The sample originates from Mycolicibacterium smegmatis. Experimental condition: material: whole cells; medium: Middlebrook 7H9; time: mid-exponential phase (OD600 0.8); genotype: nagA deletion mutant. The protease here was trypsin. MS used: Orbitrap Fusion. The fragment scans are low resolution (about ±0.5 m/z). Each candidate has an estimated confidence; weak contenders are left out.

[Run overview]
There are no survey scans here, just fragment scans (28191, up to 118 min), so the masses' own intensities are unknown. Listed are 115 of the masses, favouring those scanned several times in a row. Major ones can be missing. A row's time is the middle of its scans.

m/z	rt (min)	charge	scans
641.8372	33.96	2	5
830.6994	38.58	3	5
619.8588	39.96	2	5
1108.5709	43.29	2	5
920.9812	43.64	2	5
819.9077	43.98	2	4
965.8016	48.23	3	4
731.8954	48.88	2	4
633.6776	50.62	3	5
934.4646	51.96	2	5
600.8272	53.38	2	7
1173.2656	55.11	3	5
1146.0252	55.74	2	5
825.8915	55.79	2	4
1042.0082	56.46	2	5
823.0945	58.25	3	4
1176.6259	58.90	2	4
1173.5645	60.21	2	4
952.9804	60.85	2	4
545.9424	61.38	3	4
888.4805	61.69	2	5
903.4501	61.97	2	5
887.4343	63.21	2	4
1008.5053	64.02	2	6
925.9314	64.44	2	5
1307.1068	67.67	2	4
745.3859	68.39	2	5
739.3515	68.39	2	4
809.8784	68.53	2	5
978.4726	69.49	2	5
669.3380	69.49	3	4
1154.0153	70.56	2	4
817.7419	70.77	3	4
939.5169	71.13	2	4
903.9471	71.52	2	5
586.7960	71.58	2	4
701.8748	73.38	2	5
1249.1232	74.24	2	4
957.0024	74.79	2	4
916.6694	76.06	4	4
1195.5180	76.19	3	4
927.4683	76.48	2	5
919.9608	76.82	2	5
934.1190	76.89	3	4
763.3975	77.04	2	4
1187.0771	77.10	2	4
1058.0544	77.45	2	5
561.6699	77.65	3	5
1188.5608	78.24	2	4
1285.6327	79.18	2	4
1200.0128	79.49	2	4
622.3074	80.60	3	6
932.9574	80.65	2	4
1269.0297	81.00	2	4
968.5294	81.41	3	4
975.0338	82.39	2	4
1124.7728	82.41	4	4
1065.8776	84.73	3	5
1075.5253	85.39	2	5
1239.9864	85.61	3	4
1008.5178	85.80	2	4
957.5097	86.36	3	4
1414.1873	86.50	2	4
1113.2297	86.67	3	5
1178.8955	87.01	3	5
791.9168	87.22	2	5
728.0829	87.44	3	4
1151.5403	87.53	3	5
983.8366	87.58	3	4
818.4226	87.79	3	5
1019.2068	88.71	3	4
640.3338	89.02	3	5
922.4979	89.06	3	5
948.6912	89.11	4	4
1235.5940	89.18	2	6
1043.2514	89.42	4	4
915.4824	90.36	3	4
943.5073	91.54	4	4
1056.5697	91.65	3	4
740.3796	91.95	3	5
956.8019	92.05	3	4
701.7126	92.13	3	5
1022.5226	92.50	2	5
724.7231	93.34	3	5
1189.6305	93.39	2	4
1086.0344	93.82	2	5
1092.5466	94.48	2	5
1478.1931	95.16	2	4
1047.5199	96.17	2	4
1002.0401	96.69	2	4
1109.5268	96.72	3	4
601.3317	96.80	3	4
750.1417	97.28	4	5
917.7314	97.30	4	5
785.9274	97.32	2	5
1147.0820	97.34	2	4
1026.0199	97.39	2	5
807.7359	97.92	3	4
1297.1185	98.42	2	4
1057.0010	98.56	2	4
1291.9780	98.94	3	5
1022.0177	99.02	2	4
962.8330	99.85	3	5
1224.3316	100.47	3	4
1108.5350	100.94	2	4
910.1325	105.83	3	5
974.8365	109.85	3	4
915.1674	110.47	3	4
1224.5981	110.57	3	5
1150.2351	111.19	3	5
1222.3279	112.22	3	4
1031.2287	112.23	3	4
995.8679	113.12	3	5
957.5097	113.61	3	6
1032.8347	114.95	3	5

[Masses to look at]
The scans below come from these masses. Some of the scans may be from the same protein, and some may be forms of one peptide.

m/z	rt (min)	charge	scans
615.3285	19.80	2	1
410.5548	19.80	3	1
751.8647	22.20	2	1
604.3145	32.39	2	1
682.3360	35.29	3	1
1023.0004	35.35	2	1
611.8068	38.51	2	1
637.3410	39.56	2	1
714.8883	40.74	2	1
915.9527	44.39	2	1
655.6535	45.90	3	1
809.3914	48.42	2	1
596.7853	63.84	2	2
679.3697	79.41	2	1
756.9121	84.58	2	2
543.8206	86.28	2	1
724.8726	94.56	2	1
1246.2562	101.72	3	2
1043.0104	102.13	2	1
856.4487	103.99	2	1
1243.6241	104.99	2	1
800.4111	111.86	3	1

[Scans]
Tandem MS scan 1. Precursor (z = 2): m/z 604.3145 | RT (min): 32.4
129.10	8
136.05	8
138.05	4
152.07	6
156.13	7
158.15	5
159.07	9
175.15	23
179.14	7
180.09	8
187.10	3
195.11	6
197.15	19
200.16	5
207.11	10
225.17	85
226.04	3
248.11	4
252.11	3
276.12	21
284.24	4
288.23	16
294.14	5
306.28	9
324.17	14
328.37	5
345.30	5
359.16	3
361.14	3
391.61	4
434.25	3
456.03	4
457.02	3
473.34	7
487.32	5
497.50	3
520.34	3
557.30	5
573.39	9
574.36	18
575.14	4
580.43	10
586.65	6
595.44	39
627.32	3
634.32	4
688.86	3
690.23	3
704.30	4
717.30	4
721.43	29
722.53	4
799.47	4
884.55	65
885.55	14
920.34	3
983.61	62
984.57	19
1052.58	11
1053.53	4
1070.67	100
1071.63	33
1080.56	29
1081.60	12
Ranking:
- HSVYFTQGIR | 0.99
Assignments:
136.05: Y immonium
158.15: y1-NH3
175.15: y1
197.15: a2
207.11: b2-H2O
225.17: b2
288.23: y2
306.28: b3-H2O
324.17: b3
345.30: y3
473.34: y4
487.32: b4
557.30: y5-NH3
574.36: y5
595.44: p-H2O++
634.32: b5
717.30: b6-H2O
721.43: y6
722.53: y6 13C
884.55: y7
885.55: y7 13C
920.34: b8
983.61: y8
984.57: y8 13C
1052.58: y9-H2O
1070.67: y9
1071.63: y9 13C

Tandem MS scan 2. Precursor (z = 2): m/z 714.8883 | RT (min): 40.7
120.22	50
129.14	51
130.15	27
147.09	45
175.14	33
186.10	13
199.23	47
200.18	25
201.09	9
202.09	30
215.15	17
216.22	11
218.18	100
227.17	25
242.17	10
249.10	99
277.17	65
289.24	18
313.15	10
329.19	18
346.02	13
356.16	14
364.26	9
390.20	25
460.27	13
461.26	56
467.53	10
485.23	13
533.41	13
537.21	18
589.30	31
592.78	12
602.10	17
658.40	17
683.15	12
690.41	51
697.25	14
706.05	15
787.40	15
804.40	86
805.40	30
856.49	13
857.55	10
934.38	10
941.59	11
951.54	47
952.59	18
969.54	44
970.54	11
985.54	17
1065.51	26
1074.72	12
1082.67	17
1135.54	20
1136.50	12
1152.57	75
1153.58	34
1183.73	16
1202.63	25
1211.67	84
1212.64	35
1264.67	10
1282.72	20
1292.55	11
Ranking:
- LLEQAREELEAK | 0.99
Assignments:
129.14: y1-H2O
147.09: y1
199.23: a2
218.18: y2
227.17: b2
329.19: y3-H2O
356.16: b3
460.27: y4
537.21: y9++ or b5-H2O
589.30: y5
602.10: y10++
658.40: y11++
706.05: p-H2O++
856.49: y7-H2O
951.54: b8-H2O
952.59: b8-H2O 13C
969.54: b8
970.54: b8 13C
1065.51: b9-NH3
1082.67: b9
1202.63: y10
1211.67: b10
1212.64: b10 13C
1264.67: b11-H2O
1282.72: b11

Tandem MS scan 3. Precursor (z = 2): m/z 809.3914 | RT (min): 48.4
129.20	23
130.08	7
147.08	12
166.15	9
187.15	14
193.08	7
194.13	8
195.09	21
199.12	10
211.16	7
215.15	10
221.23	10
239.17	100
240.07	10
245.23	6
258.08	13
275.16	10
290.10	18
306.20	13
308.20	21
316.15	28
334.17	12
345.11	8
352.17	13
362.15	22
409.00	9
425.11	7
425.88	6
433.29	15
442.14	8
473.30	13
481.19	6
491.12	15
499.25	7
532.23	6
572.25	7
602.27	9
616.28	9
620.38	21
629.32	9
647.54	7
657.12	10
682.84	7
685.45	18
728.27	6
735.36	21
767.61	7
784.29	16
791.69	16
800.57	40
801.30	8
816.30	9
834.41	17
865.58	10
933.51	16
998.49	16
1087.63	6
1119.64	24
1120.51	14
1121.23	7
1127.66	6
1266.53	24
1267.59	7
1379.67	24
Ranking:
- HTIFGEVVDEESQK | 0.99
Assignments:
129.20: y1-H2O
147.08: y1
211.16: a2
221.23: b2-H2O
239.17: b2
258.08: y2-NH3
275.16: y2
334.17: b3-H2O
345.11: y3-NH3
352.17: b3
362.15: y3
473.30: y4-H2O
481.19: b4-H2O
491.12: y4
499.25: b4
602.27: y5-H2O
620.38: y5
685.45: b6
735.36: y6
784.29: b7
800.57: p-H2O++
816.30: y7-H2O
834.41: y7
865.58: b8-H2O
933.51: y8
998.49: b9
1119.64: y10
1120.51: y10 13C
1127.66: b10
1266.53: y11
1267.59: y11 13C
1379.67: y12

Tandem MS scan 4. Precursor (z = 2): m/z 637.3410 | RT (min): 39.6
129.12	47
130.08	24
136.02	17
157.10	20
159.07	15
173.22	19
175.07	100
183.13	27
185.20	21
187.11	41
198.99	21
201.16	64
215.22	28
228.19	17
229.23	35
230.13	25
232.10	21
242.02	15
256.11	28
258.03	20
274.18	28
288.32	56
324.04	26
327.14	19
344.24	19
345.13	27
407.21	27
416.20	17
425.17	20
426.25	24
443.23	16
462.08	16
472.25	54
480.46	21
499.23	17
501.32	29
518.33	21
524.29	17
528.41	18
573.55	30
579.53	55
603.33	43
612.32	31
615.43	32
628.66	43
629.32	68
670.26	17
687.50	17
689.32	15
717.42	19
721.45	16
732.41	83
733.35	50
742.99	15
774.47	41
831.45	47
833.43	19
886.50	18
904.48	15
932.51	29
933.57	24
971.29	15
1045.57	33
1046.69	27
Ranking:
- EVLTVEGSVNAR | 0.99
Assignments:
157.10: y1-H2O
175.07: y1
201.16: a2
228.19: y2-H2O
229.23: b2
416.20: y8++
425.17: b4-H2O
443.23: b4
524.29: b5-H2O
603.33: y6
628.66: p-H2O++
629.32: p-NH3++
732.41: y7
733.35: y7 13C
831.45: y8
886.50: a9
932.51: y9
1045.57: y10
1046.69: y10 13C

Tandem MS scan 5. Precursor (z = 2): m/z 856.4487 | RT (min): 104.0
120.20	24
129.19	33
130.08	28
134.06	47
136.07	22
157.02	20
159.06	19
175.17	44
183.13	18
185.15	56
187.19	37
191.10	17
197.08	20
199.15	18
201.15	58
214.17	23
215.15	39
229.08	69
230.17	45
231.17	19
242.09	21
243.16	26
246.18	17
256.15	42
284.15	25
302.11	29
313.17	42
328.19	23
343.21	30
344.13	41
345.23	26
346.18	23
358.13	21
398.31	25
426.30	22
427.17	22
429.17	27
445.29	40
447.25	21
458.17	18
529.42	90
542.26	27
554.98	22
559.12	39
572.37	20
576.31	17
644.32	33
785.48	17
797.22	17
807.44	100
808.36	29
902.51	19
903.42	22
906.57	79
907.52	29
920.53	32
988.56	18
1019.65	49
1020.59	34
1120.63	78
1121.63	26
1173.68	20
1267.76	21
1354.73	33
Ranking:
- VEESFTLVYDAIVAR | 0.99
Assignments:
120.20: F immonium
136.07: Y immonium
175.17: y1
201.15: a2
229.08: b2
246.18: y2
328.19: y3-NH3
345.23: y3
358.13: b3
445.29: b4
529.42: y5
644.32: y6
807.44: y7
808.36: y7 13C
906.57: y8
907.52: y8 13C
1019.65: y9
1020.59: y9 13C
1120.63: y10
1121.63: y10 13C
1267.76: y11
1354.73: y12

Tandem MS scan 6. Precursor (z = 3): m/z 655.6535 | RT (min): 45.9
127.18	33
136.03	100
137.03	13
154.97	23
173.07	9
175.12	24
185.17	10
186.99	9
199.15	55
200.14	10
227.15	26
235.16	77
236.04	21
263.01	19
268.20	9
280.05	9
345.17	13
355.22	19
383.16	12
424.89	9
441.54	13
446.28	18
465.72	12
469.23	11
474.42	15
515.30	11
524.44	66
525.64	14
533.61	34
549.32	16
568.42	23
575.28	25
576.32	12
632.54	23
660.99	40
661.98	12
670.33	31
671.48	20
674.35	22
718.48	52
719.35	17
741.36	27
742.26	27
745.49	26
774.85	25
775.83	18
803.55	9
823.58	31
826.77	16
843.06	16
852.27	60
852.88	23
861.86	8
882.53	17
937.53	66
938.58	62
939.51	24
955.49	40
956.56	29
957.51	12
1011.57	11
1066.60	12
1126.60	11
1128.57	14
Ranking:
- YVGPIDGHDEHAVESALR | 0.99
Assignments:
136.03: Y immonium
175.12: y1
235.16: a2
263.01: b2
446.28: y4
568.42: y16+++
575.28: y5
576.32: y5 13C
632.54: y11++
660.99: y12++
674.35: y6
718.48: y13++
745.49: y7
774.85: y14++
823.58: y15++
852.27: y16++
882.53: y8
1011.57: y9
1126.60: y10

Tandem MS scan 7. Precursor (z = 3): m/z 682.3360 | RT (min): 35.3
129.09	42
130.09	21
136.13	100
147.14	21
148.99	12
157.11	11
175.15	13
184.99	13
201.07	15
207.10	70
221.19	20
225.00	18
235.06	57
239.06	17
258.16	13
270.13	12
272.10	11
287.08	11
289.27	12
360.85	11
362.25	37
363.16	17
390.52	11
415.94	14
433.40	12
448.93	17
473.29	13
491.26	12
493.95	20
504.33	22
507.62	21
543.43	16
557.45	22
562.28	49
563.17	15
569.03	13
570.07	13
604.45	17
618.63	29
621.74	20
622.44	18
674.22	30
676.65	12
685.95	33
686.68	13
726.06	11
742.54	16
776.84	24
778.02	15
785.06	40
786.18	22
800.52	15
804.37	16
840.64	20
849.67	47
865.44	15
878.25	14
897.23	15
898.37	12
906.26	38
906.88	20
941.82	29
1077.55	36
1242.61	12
Ranking:
- YAIEHRDEVEQIAESQK | 0.99
Assignments:
129.09: y1-H2O
136.13: Y immonium
147.14: y1
207.10: a2
235.06: b2
258.16: y2-NH3
362.25: y3
473.29: y4-H2O
491.26: y4
557.45: b9++
562.28: y5
563.17: y5 13C
604.45: y15+++
621.74: b10++
685.95: b11++
742.54: b12++
785.06: y13++
849.67: y14++
906.26: y15++
941.82: y16++
1242.61: b10

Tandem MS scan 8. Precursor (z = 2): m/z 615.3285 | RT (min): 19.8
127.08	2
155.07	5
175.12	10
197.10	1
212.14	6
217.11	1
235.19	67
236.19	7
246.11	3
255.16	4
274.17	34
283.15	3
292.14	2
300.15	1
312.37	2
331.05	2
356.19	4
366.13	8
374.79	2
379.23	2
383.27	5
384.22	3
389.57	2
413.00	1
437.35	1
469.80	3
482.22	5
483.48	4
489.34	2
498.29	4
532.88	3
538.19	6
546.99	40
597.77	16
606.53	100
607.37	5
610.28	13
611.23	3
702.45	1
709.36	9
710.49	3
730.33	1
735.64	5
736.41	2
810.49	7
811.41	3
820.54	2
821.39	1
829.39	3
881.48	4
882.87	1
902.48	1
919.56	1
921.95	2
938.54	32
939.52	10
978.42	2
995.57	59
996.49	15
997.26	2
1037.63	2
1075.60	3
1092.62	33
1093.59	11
Ranking:
- HPGGATVQVHAR | 0.99
Assignments:
175.12: y1
235.19: b2
246.11: y2
274.17: b3-H2O
383.27: y3
469.80: y9++
482.22: y4
489.34: y10-H2O++
498.29: y10++
546.99: y11++
606.53: p-H2O++
610.28: y5
611.23: y5 13C
709.36: y6
710.49: y6 13C
810.49: y7
811.41: y7 13C
829.39: b9-H2O
881.48: y8
938.54: y9
939.52: y9 13C
995.57: y10
996.49: y10 13C
1075.60: y11-NH3
1092.62: y11
1093.59: y11 13C

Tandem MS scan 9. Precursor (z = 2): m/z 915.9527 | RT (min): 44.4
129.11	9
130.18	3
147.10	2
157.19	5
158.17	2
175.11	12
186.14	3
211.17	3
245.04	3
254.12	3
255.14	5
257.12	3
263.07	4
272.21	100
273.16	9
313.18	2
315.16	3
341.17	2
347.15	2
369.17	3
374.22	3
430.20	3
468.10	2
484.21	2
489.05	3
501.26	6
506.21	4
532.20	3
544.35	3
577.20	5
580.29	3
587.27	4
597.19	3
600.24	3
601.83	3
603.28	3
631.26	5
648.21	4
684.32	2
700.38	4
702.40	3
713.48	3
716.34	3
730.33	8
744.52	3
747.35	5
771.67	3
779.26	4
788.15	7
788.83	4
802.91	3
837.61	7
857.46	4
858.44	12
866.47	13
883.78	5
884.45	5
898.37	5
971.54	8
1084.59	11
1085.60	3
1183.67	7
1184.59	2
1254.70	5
Ranking:
- FDENAAVIIKNDNDPR | 0.99
Assignments:
157.19: y1-H2O
175.11: y1
245.04: b2-H2O
254.12: y2-H2O
255.14: y2-NH3
263.07: b2
272.21: y2
369.17: y3-H2O
374.22: b3-H2O
484.21: y4-NH3
501.26: y4
506.21: b4
577.20: b5
631.26: b6-NH3
648.21: b6
747.35: b7
858.44: y7
971.54: y8
1084.59: y9
1085.60: y9 13C
1183.67: y10
1184.59: y10 13C
1254.70: y11

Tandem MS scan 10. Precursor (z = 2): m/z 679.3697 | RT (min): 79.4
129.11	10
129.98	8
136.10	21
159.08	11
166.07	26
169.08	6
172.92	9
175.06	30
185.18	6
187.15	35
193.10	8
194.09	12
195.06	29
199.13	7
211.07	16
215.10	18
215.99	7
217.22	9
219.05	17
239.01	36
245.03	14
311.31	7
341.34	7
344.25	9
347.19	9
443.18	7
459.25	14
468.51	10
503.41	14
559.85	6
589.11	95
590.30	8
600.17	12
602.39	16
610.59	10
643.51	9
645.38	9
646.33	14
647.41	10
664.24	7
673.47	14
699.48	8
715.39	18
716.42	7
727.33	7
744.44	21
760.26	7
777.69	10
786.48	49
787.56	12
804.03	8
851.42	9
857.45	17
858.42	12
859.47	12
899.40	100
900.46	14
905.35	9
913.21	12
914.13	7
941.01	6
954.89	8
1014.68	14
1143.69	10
Ranking:
- DVEDIAIVGVATR | 0.99
Assignments:
175.06: y1
187.15: a2
215.10: b2
344.25: b3
347.19: y3
459.25: b4
503.41: y5
602.39: y6
715.39: y7
716.42: y7 13C
786.48: y8
787.56: y8 13C
899.40: y9
900.46: y9 13C
1014.68: y10
1143.69: y11

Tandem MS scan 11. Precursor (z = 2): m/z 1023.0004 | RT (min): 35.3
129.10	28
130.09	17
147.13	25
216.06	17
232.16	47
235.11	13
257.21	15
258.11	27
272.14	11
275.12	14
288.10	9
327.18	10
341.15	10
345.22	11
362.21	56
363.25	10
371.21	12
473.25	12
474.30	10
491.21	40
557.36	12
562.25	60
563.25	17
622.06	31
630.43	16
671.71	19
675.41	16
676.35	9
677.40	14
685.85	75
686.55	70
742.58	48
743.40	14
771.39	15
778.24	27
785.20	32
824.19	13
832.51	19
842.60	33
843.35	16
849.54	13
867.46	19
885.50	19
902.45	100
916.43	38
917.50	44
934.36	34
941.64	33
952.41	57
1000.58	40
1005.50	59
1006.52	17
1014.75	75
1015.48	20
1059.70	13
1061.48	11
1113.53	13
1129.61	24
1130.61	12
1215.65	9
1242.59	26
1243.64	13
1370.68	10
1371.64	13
The same neutral mass as scan 7, at another charge and at about the same time. Shared peaks include that scan's b12++, y1, y3, y4, y5, y13++, y14++ and y16++.
Ranking:
- YAIEHRDEVEQIAESQK | 0.99
Assignments:
129.10: y1-H2O
147.13: y1
235.11: b2
257.21: y2-H2O
258.11: y2-NH3
275.12: y2
345.22: y3-NH3
362.21: y3
363.25: y3 13C
473.25: y4-H2O
491.21: y4
557.36: b9++
562.25: y5
563.25: y5 13C
622.06: b10++
675.41: y6
676.35: y6 13C
685.85: b11++
742.58: b12++
785.20: y13++
842.60: b14++
849.54: y14++
867.46: b7-H2O
885.50: b7
941.64: y16++
1113.53: b9
1242.59: b10
1243.64: b10 13C
1370.68: b11

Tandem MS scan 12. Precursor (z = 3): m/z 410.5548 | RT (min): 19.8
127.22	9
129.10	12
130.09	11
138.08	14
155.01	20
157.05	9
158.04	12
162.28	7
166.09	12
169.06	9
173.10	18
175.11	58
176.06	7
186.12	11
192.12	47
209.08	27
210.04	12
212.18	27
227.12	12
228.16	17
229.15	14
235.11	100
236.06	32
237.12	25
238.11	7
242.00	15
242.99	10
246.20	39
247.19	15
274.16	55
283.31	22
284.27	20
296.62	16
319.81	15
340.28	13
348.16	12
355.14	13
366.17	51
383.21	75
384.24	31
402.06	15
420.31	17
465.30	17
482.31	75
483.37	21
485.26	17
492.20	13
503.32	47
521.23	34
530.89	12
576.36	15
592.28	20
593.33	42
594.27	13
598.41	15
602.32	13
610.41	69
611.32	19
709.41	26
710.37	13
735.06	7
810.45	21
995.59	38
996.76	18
The same neutral mass as scan 8, in a different charge state and at about the same time. Shared peaks include that scan's y1, y2, y3, y4, y5, y6, y7 and y10.
Ranking:
- HPGGATVQVHAR | 0.99
Assignments:
158.04: y1-NH3
175.11: y1
192.12: y3++
228.16: y2-H2O
235.11: b2
246.20: y2
274.16: b3-H2O
355.14: y6++
383.21: y3
420.31: b5
465.30: y4-NH3
482.31: y4
483.37: y4 13C
521.23: b6
593.33: y5-NH3
594.27: y5-NH3 13C
602.32: b7-H2O
610.41: y5
611.32: y5 13C
709.41: y6
710.37: y6 13C
810.45: y7
995.59: y10
996.76: y10 13C

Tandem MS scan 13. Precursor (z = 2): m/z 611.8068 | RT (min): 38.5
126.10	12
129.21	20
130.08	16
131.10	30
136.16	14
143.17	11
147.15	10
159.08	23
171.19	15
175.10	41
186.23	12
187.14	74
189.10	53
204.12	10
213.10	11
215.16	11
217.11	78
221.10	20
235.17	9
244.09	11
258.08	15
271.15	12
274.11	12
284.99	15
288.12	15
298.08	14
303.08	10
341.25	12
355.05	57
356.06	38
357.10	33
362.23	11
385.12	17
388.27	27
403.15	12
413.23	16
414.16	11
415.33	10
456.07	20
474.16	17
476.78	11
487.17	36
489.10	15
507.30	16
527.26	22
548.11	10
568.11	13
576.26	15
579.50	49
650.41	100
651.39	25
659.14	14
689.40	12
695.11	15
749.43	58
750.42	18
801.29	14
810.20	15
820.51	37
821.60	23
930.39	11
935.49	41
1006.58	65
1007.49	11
Ranking:
- SEADAVYVGGVR | 0.99
Assignments:
136.16: Y immonium
175.10: y1
189.10: a2
217.11: b2
274.11: y2
288.12: b3
385.12: b4-H2O
388.27: y4
403.15: b4
474.16: b5
487.17: y5
650.41: y6
651.39: y6 13C
749.43: y7
750.42: y7 13C
820.51: y8
821.60: y8 13C
935.49: y9
1006.58: y10
1007.49: y10 13C

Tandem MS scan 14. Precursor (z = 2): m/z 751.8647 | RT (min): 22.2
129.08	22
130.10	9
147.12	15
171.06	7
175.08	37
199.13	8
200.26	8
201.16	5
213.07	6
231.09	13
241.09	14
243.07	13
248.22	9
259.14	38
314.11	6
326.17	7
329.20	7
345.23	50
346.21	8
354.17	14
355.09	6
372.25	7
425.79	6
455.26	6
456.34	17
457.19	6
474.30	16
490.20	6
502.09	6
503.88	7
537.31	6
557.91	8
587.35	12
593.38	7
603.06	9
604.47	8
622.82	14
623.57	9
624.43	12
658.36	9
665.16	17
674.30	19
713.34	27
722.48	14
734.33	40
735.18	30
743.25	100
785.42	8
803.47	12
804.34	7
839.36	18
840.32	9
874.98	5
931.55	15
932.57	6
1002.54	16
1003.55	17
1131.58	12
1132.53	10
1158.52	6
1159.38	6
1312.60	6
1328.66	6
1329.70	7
Ranking:
- EELEAKEAEEPTK | 0.99
Assignments:
129.08: y1-H2O
147.12: y1
231.09: a2
241.09: b2-H2O
248.22: y2
259.14: b2
345.23: y3
354.17: b3-H2O
372.25: b3
456.34: y4-H2O
474.30: y4
622.82: y11++
674.30: y6
743.25: p-H2O++
785.42: y7-H2O
803.47: y7
804.34: y7 13C
931.55: y8
932.57: y8 13C
1002.54: y9
1131.58: y10
1132.53: y10 13C
1158.52: b10
1159.38: b10 13C
1328.66: a12

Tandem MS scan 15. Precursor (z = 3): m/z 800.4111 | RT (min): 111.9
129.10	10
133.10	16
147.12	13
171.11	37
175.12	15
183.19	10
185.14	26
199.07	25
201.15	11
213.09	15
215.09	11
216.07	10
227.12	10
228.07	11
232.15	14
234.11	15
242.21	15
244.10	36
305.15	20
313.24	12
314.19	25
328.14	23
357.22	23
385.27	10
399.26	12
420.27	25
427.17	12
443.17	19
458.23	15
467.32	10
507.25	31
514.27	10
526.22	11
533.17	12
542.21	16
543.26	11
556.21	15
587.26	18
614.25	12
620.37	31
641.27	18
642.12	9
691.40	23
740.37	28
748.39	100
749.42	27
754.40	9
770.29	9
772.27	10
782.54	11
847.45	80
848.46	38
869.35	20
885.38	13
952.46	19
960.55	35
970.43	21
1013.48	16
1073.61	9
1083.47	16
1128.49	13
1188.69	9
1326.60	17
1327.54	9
Ranking:
- VVDPDDVETLQDLIVGALSDASK | 0.99
Assignments:
129.10: y1-H2O
147.12: y1
171.11: a2
199.07: b2
234.11: y2
305.15: y3
314.19: b3
420.27: y4
507.25: y5
526.22: b5
620.37: y6
641.27: b6
642.12: b6 13C
691.40: y7
740.37: b7
748.39: y8
749.42: y8 13C
847.45: y9
848.46: y9 13C
869.35: b8
952.46: b9-H2O
960.55: y10
970.43: b9
1073.61: y11
1083.47: b10 or b21++
1188.69: y12
1326.60: b12
1327.54: b12 13C

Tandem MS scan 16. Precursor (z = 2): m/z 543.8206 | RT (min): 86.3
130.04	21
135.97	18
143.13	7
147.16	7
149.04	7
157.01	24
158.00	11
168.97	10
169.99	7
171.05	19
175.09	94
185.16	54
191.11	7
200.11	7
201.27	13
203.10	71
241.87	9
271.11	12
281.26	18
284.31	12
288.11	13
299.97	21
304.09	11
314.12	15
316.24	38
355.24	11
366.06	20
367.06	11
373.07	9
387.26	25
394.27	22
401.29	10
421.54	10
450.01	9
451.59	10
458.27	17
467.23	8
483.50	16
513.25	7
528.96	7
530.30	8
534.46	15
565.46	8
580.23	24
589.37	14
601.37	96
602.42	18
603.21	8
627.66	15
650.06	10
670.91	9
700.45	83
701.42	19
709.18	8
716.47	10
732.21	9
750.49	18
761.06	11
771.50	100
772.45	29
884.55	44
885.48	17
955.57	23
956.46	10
Ranking:
- MALAVAELLR | 0.99
Assignments:
175.09: y1 or a2
185.16: b2-H2O
203.10: b2
288.11: a3 or y2
316.24: b3
387.26: b4
401.29: y3
458.27: a5
513.25: y4-NH3
530.30: y4
601.37: y5
602.42: y5 13C
700.45: y6
701.42: y6 13C
771.50: y7
772.45: y7 13C
884.55: y8
885.48: y8 13C
955.57: y9
956.46: y9 13C

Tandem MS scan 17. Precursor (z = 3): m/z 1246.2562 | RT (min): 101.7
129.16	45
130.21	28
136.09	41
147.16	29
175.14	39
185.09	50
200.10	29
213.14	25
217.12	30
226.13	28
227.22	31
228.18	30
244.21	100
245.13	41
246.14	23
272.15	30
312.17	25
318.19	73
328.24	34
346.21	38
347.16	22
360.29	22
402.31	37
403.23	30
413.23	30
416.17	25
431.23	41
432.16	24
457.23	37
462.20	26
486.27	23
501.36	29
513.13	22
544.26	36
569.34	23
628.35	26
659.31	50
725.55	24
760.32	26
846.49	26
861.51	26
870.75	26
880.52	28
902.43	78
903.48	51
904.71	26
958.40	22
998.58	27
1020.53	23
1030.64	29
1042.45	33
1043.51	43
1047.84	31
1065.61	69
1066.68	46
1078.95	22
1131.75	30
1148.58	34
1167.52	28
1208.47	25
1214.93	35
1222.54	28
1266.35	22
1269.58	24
Ranking:
- SDDLLVVHYPYFETAGSPFTETTTYGGEGTVSAPK | 0.90
Assignments:
129.16: y1-H2O
136.09: Y immonium
147.16: y1
175.14: a2
185.09: b2-H2O
226.13: y2-H2O
227.22: y2-NH3
244.21: y2
318.19: b3
402.31: y4
413.23: b4-H2O
431.23: b4
501.36: y5
544.26: b5
659.31: y7
725.55: b12++
861.51: b8-H2O
902.43: y10
903.48: y10 13C
1020.53: y21-H2O++
1042.45: b9
1065.61: y11
1066.68: y11 13C

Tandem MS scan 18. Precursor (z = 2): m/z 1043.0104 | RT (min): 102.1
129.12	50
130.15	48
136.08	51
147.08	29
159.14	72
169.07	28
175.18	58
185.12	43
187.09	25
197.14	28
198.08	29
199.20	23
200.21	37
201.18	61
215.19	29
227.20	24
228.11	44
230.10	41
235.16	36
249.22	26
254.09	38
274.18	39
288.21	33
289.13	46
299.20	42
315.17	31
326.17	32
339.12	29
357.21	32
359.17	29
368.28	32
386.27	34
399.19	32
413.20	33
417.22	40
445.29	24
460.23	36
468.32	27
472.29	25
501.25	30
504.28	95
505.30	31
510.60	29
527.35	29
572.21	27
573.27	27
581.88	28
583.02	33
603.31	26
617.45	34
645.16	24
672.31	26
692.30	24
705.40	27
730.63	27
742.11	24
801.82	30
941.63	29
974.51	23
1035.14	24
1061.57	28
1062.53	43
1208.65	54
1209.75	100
Ranking:
- ASGTSWTSVFSDELISQAAK | 0.99
Assignments:
129.12: y1-H2O
147.08: y1
198.08: b3-H2O
289.13: y3
299.20: b4-H2O
386.27: b5-H2O
399.19: y4-H2O
417.22: y4
504.28: y5
505.30: y5 13C
572.21: b6-H2O
573.27: b6-NH3
617.45: y6
730.63: y7
974.51: y9
1061.57: y10
1208.65: y11

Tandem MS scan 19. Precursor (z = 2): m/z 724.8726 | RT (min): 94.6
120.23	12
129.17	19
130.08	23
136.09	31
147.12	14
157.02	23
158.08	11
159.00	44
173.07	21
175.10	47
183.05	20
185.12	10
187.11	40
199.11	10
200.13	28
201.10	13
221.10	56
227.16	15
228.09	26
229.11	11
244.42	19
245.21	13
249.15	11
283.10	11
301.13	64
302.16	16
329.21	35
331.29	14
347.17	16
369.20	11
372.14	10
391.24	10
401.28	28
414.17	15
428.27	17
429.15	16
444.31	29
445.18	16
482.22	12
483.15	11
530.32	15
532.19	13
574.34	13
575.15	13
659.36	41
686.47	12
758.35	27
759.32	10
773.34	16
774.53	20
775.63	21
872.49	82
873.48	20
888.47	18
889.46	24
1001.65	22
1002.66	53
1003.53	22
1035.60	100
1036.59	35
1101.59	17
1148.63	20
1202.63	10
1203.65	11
Ranking:
- DANLYNVEELIR | 0.99
Assignments:
136.09: Y immonium
157.02: y1-H2O
159.00: a2
175.10: y1
187.11: b2
283.10: b3-H2O
301.13: b3
401.28: y3
414.17: b4
530.32: y4
659.36: y5
758.35: y6
759.32: y6 13C
773.34: b7-NH3
872.49: y7
873.48: y7 13C
1035.60: y8
1036.59: y8 13C
1148.63: y9

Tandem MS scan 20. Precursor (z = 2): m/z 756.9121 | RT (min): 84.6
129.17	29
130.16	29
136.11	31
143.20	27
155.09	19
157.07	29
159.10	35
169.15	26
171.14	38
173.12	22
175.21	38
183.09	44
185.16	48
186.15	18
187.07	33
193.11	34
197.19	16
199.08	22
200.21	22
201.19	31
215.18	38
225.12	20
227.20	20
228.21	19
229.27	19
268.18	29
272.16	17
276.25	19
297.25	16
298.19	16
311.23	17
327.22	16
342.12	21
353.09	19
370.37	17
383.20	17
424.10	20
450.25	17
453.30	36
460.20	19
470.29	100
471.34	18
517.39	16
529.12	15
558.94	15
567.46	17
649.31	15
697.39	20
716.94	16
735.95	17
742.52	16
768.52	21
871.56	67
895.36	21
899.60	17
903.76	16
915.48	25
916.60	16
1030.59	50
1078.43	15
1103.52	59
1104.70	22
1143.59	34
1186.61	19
Ranking:
- GLAGALDFANIPPTR | 0.99
Assignments:
143.20: a2
157.07: y1-H2O
171.14: b2
175.21: y1
276.25: y2
370.37: b5
453.30: y4-NH3
470.29: y4
471.34: y4 13C
697.39: y6
768.52: y7
915.48: y8
916.60: y8 13C
1030.59: y9
1143.59: y10

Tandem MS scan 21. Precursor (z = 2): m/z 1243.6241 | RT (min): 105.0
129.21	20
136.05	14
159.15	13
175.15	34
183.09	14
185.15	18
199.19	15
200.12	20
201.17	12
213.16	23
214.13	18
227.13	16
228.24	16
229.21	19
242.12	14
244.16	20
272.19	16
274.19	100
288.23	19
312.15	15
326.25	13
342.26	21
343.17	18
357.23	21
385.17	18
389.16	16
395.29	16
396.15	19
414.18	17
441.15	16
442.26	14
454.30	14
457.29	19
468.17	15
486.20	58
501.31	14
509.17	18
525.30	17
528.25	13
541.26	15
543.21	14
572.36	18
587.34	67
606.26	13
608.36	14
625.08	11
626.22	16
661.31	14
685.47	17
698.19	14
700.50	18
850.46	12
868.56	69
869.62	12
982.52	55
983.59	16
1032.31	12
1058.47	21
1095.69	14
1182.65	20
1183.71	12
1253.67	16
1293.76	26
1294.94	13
Ranking:
- GVGLDALTDDEFASINPALTPDVR | 0.99
Assignments:
129.21: a2
175.15: y1
214.13: b3
274.19: y2
389.16: y3
414.18: a5
442.26: b5
486.20: y4
587.34: y5
608.36: b7-H2O
626.22: b7
700.50: y6
850.46: y8-H2O
868.56: y8
869.62: y8 13C
982.52: y9
983.59: y9 13C
1058.47: a11
1095.69: y10
1182.65: y11
1183.71: y11 13C
1253.67: y12

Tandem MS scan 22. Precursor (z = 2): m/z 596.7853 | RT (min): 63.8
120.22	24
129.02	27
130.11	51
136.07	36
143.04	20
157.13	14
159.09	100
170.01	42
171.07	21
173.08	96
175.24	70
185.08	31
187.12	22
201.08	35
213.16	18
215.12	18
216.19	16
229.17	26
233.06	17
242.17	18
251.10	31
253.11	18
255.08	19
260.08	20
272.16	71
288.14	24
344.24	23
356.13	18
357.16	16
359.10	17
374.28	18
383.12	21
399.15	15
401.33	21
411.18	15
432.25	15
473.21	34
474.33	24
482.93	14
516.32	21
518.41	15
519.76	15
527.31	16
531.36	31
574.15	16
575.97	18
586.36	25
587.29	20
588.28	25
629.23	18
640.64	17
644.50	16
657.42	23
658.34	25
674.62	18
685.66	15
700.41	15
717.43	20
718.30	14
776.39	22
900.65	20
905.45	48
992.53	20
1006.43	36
Ranking:
- WTEFLDEPR | 0.99
Assignments:
120.22: F immonium
157.13: y1-H2O
175.24: y1
260.08: a2
272.16: y2
288.14: b2
399.15: b3-H2O
401.33: y3
516.32: y4
629.23: y5
776.39: y6
905.45: y7
1006.43: y8

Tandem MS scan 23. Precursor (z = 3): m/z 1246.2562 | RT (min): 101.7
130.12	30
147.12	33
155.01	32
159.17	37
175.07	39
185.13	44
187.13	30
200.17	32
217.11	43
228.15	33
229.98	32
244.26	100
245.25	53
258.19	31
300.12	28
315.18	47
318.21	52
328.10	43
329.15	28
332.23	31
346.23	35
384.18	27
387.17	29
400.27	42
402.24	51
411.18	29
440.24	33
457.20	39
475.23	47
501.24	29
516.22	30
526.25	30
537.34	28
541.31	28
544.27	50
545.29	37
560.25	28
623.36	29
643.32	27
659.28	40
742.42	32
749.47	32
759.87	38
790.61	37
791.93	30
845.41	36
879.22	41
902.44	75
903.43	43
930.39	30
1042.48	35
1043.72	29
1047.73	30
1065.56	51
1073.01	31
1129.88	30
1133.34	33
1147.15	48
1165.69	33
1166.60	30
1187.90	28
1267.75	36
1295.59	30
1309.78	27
Same precursor as scan 17 and at about the same time. Recurring here: that scan's b9, y1, y2, y4, y5, y7, y10 and y11.
Ranking:
- SDDLLVVHYPYFETAGSPFTETTTYGGEGTVSAPK | 0.99
Assignments:
147.12: y1
175.07: a2
244.26: y2
300.12: b3-H2O
315.18: y3
318.21: b3
384.18: y4-H2O
402.24: y4
440.24: b8++
501.24: y5
526.25: b5-H2O
544.27: b5
643.32: b6
659.28: y7
742.42: b7
749.47: y15++
845.41: y9
902.44: y10
903.43: y10 13C
1042.48: b9
1065.56: y11
1166.60: y12
1267.75: y13

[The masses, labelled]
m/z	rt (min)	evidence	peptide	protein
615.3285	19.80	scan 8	HPGGATVQVHAR	pks13
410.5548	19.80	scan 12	HPGGATVQVHAR	pks13
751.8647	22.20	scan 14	EELEAKEAEEPTK	pks13
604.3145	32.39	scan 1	HSVYFTQGIR	pks13
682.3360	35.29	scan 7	YAIEHRDEVEQIAESQK	pks13
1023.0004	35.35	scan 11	YAIEHRDEVEQIAESQK	pks13
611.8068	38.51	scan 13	SEADAVYVGGVR	pks13
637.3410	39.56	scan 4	EVLTVEGSVNAR	argH
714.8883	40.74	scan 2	LLEQAREELEAK	pks13
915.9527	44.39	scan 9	FDENAAVIIKNDNDPR	rplN
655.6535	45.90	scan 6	YVGPIDGHDEHAVESALR	dxs
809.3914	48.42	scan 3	HTIFGEVVDEESQK	Peptidyl-prolyl cis-trans isomerase (A0QNF6)
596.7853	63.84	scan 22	WTEFLDEPR	pks13
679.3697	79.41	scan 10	DVEDIAIVGVATR	pks13
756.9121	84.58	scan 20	GLAGALDFANIPPTR	pks13
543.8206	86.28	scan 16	MALAVAELLR	dxs
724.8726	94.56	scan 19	DANLYNVEELIR	pks13
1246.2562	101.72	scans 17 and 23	SDDLLVVHYPYFETAGSPFTETTTYGGEGTVSAPK	Methyltransferase type 11 (I7FWK6)
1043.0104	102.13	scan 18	ASGTSWTSVFSDELISQAAK	dxs
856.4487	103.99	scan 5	VEESFTLVYDAIVAR	pks13
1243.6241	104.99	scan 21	GVGLDALTDDEFASINPALTPDVR	argH
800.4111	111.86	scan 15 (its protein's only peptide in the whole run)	VVDPDDVETLQDLIVGALSDASK	Nucleoid-associated protein MSMEG_6280 (A0R5R1) (rests on one peptide)

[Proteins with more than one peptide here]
- Scans 1, 2, 5, 7, 8, 10, 11, 12, 13, 14, 19, 20 and 22: 11 peptides of Polyketide synthase PKS13 (pks13, I7FMV0). These scans cover residues 120-132, 162-170, 568-579, 619-637, 987-996, 1073-1087, 1170-1196 and 1322-1350 of its 1841 residues.
- Scans 4 and 21: 2 peptides of Argininosuccinate lyase (argH, A0QYS5). These scans cover residues 404-439 of its 469 residues.
- Scans 6, 16 and 18: 3 peptides of 1-deoxy-D-xylulose-5-phosphate synthase (dxs, A0QW19). These scans cover residues 246-263, 311-330 and 514-523 of its 638 residues.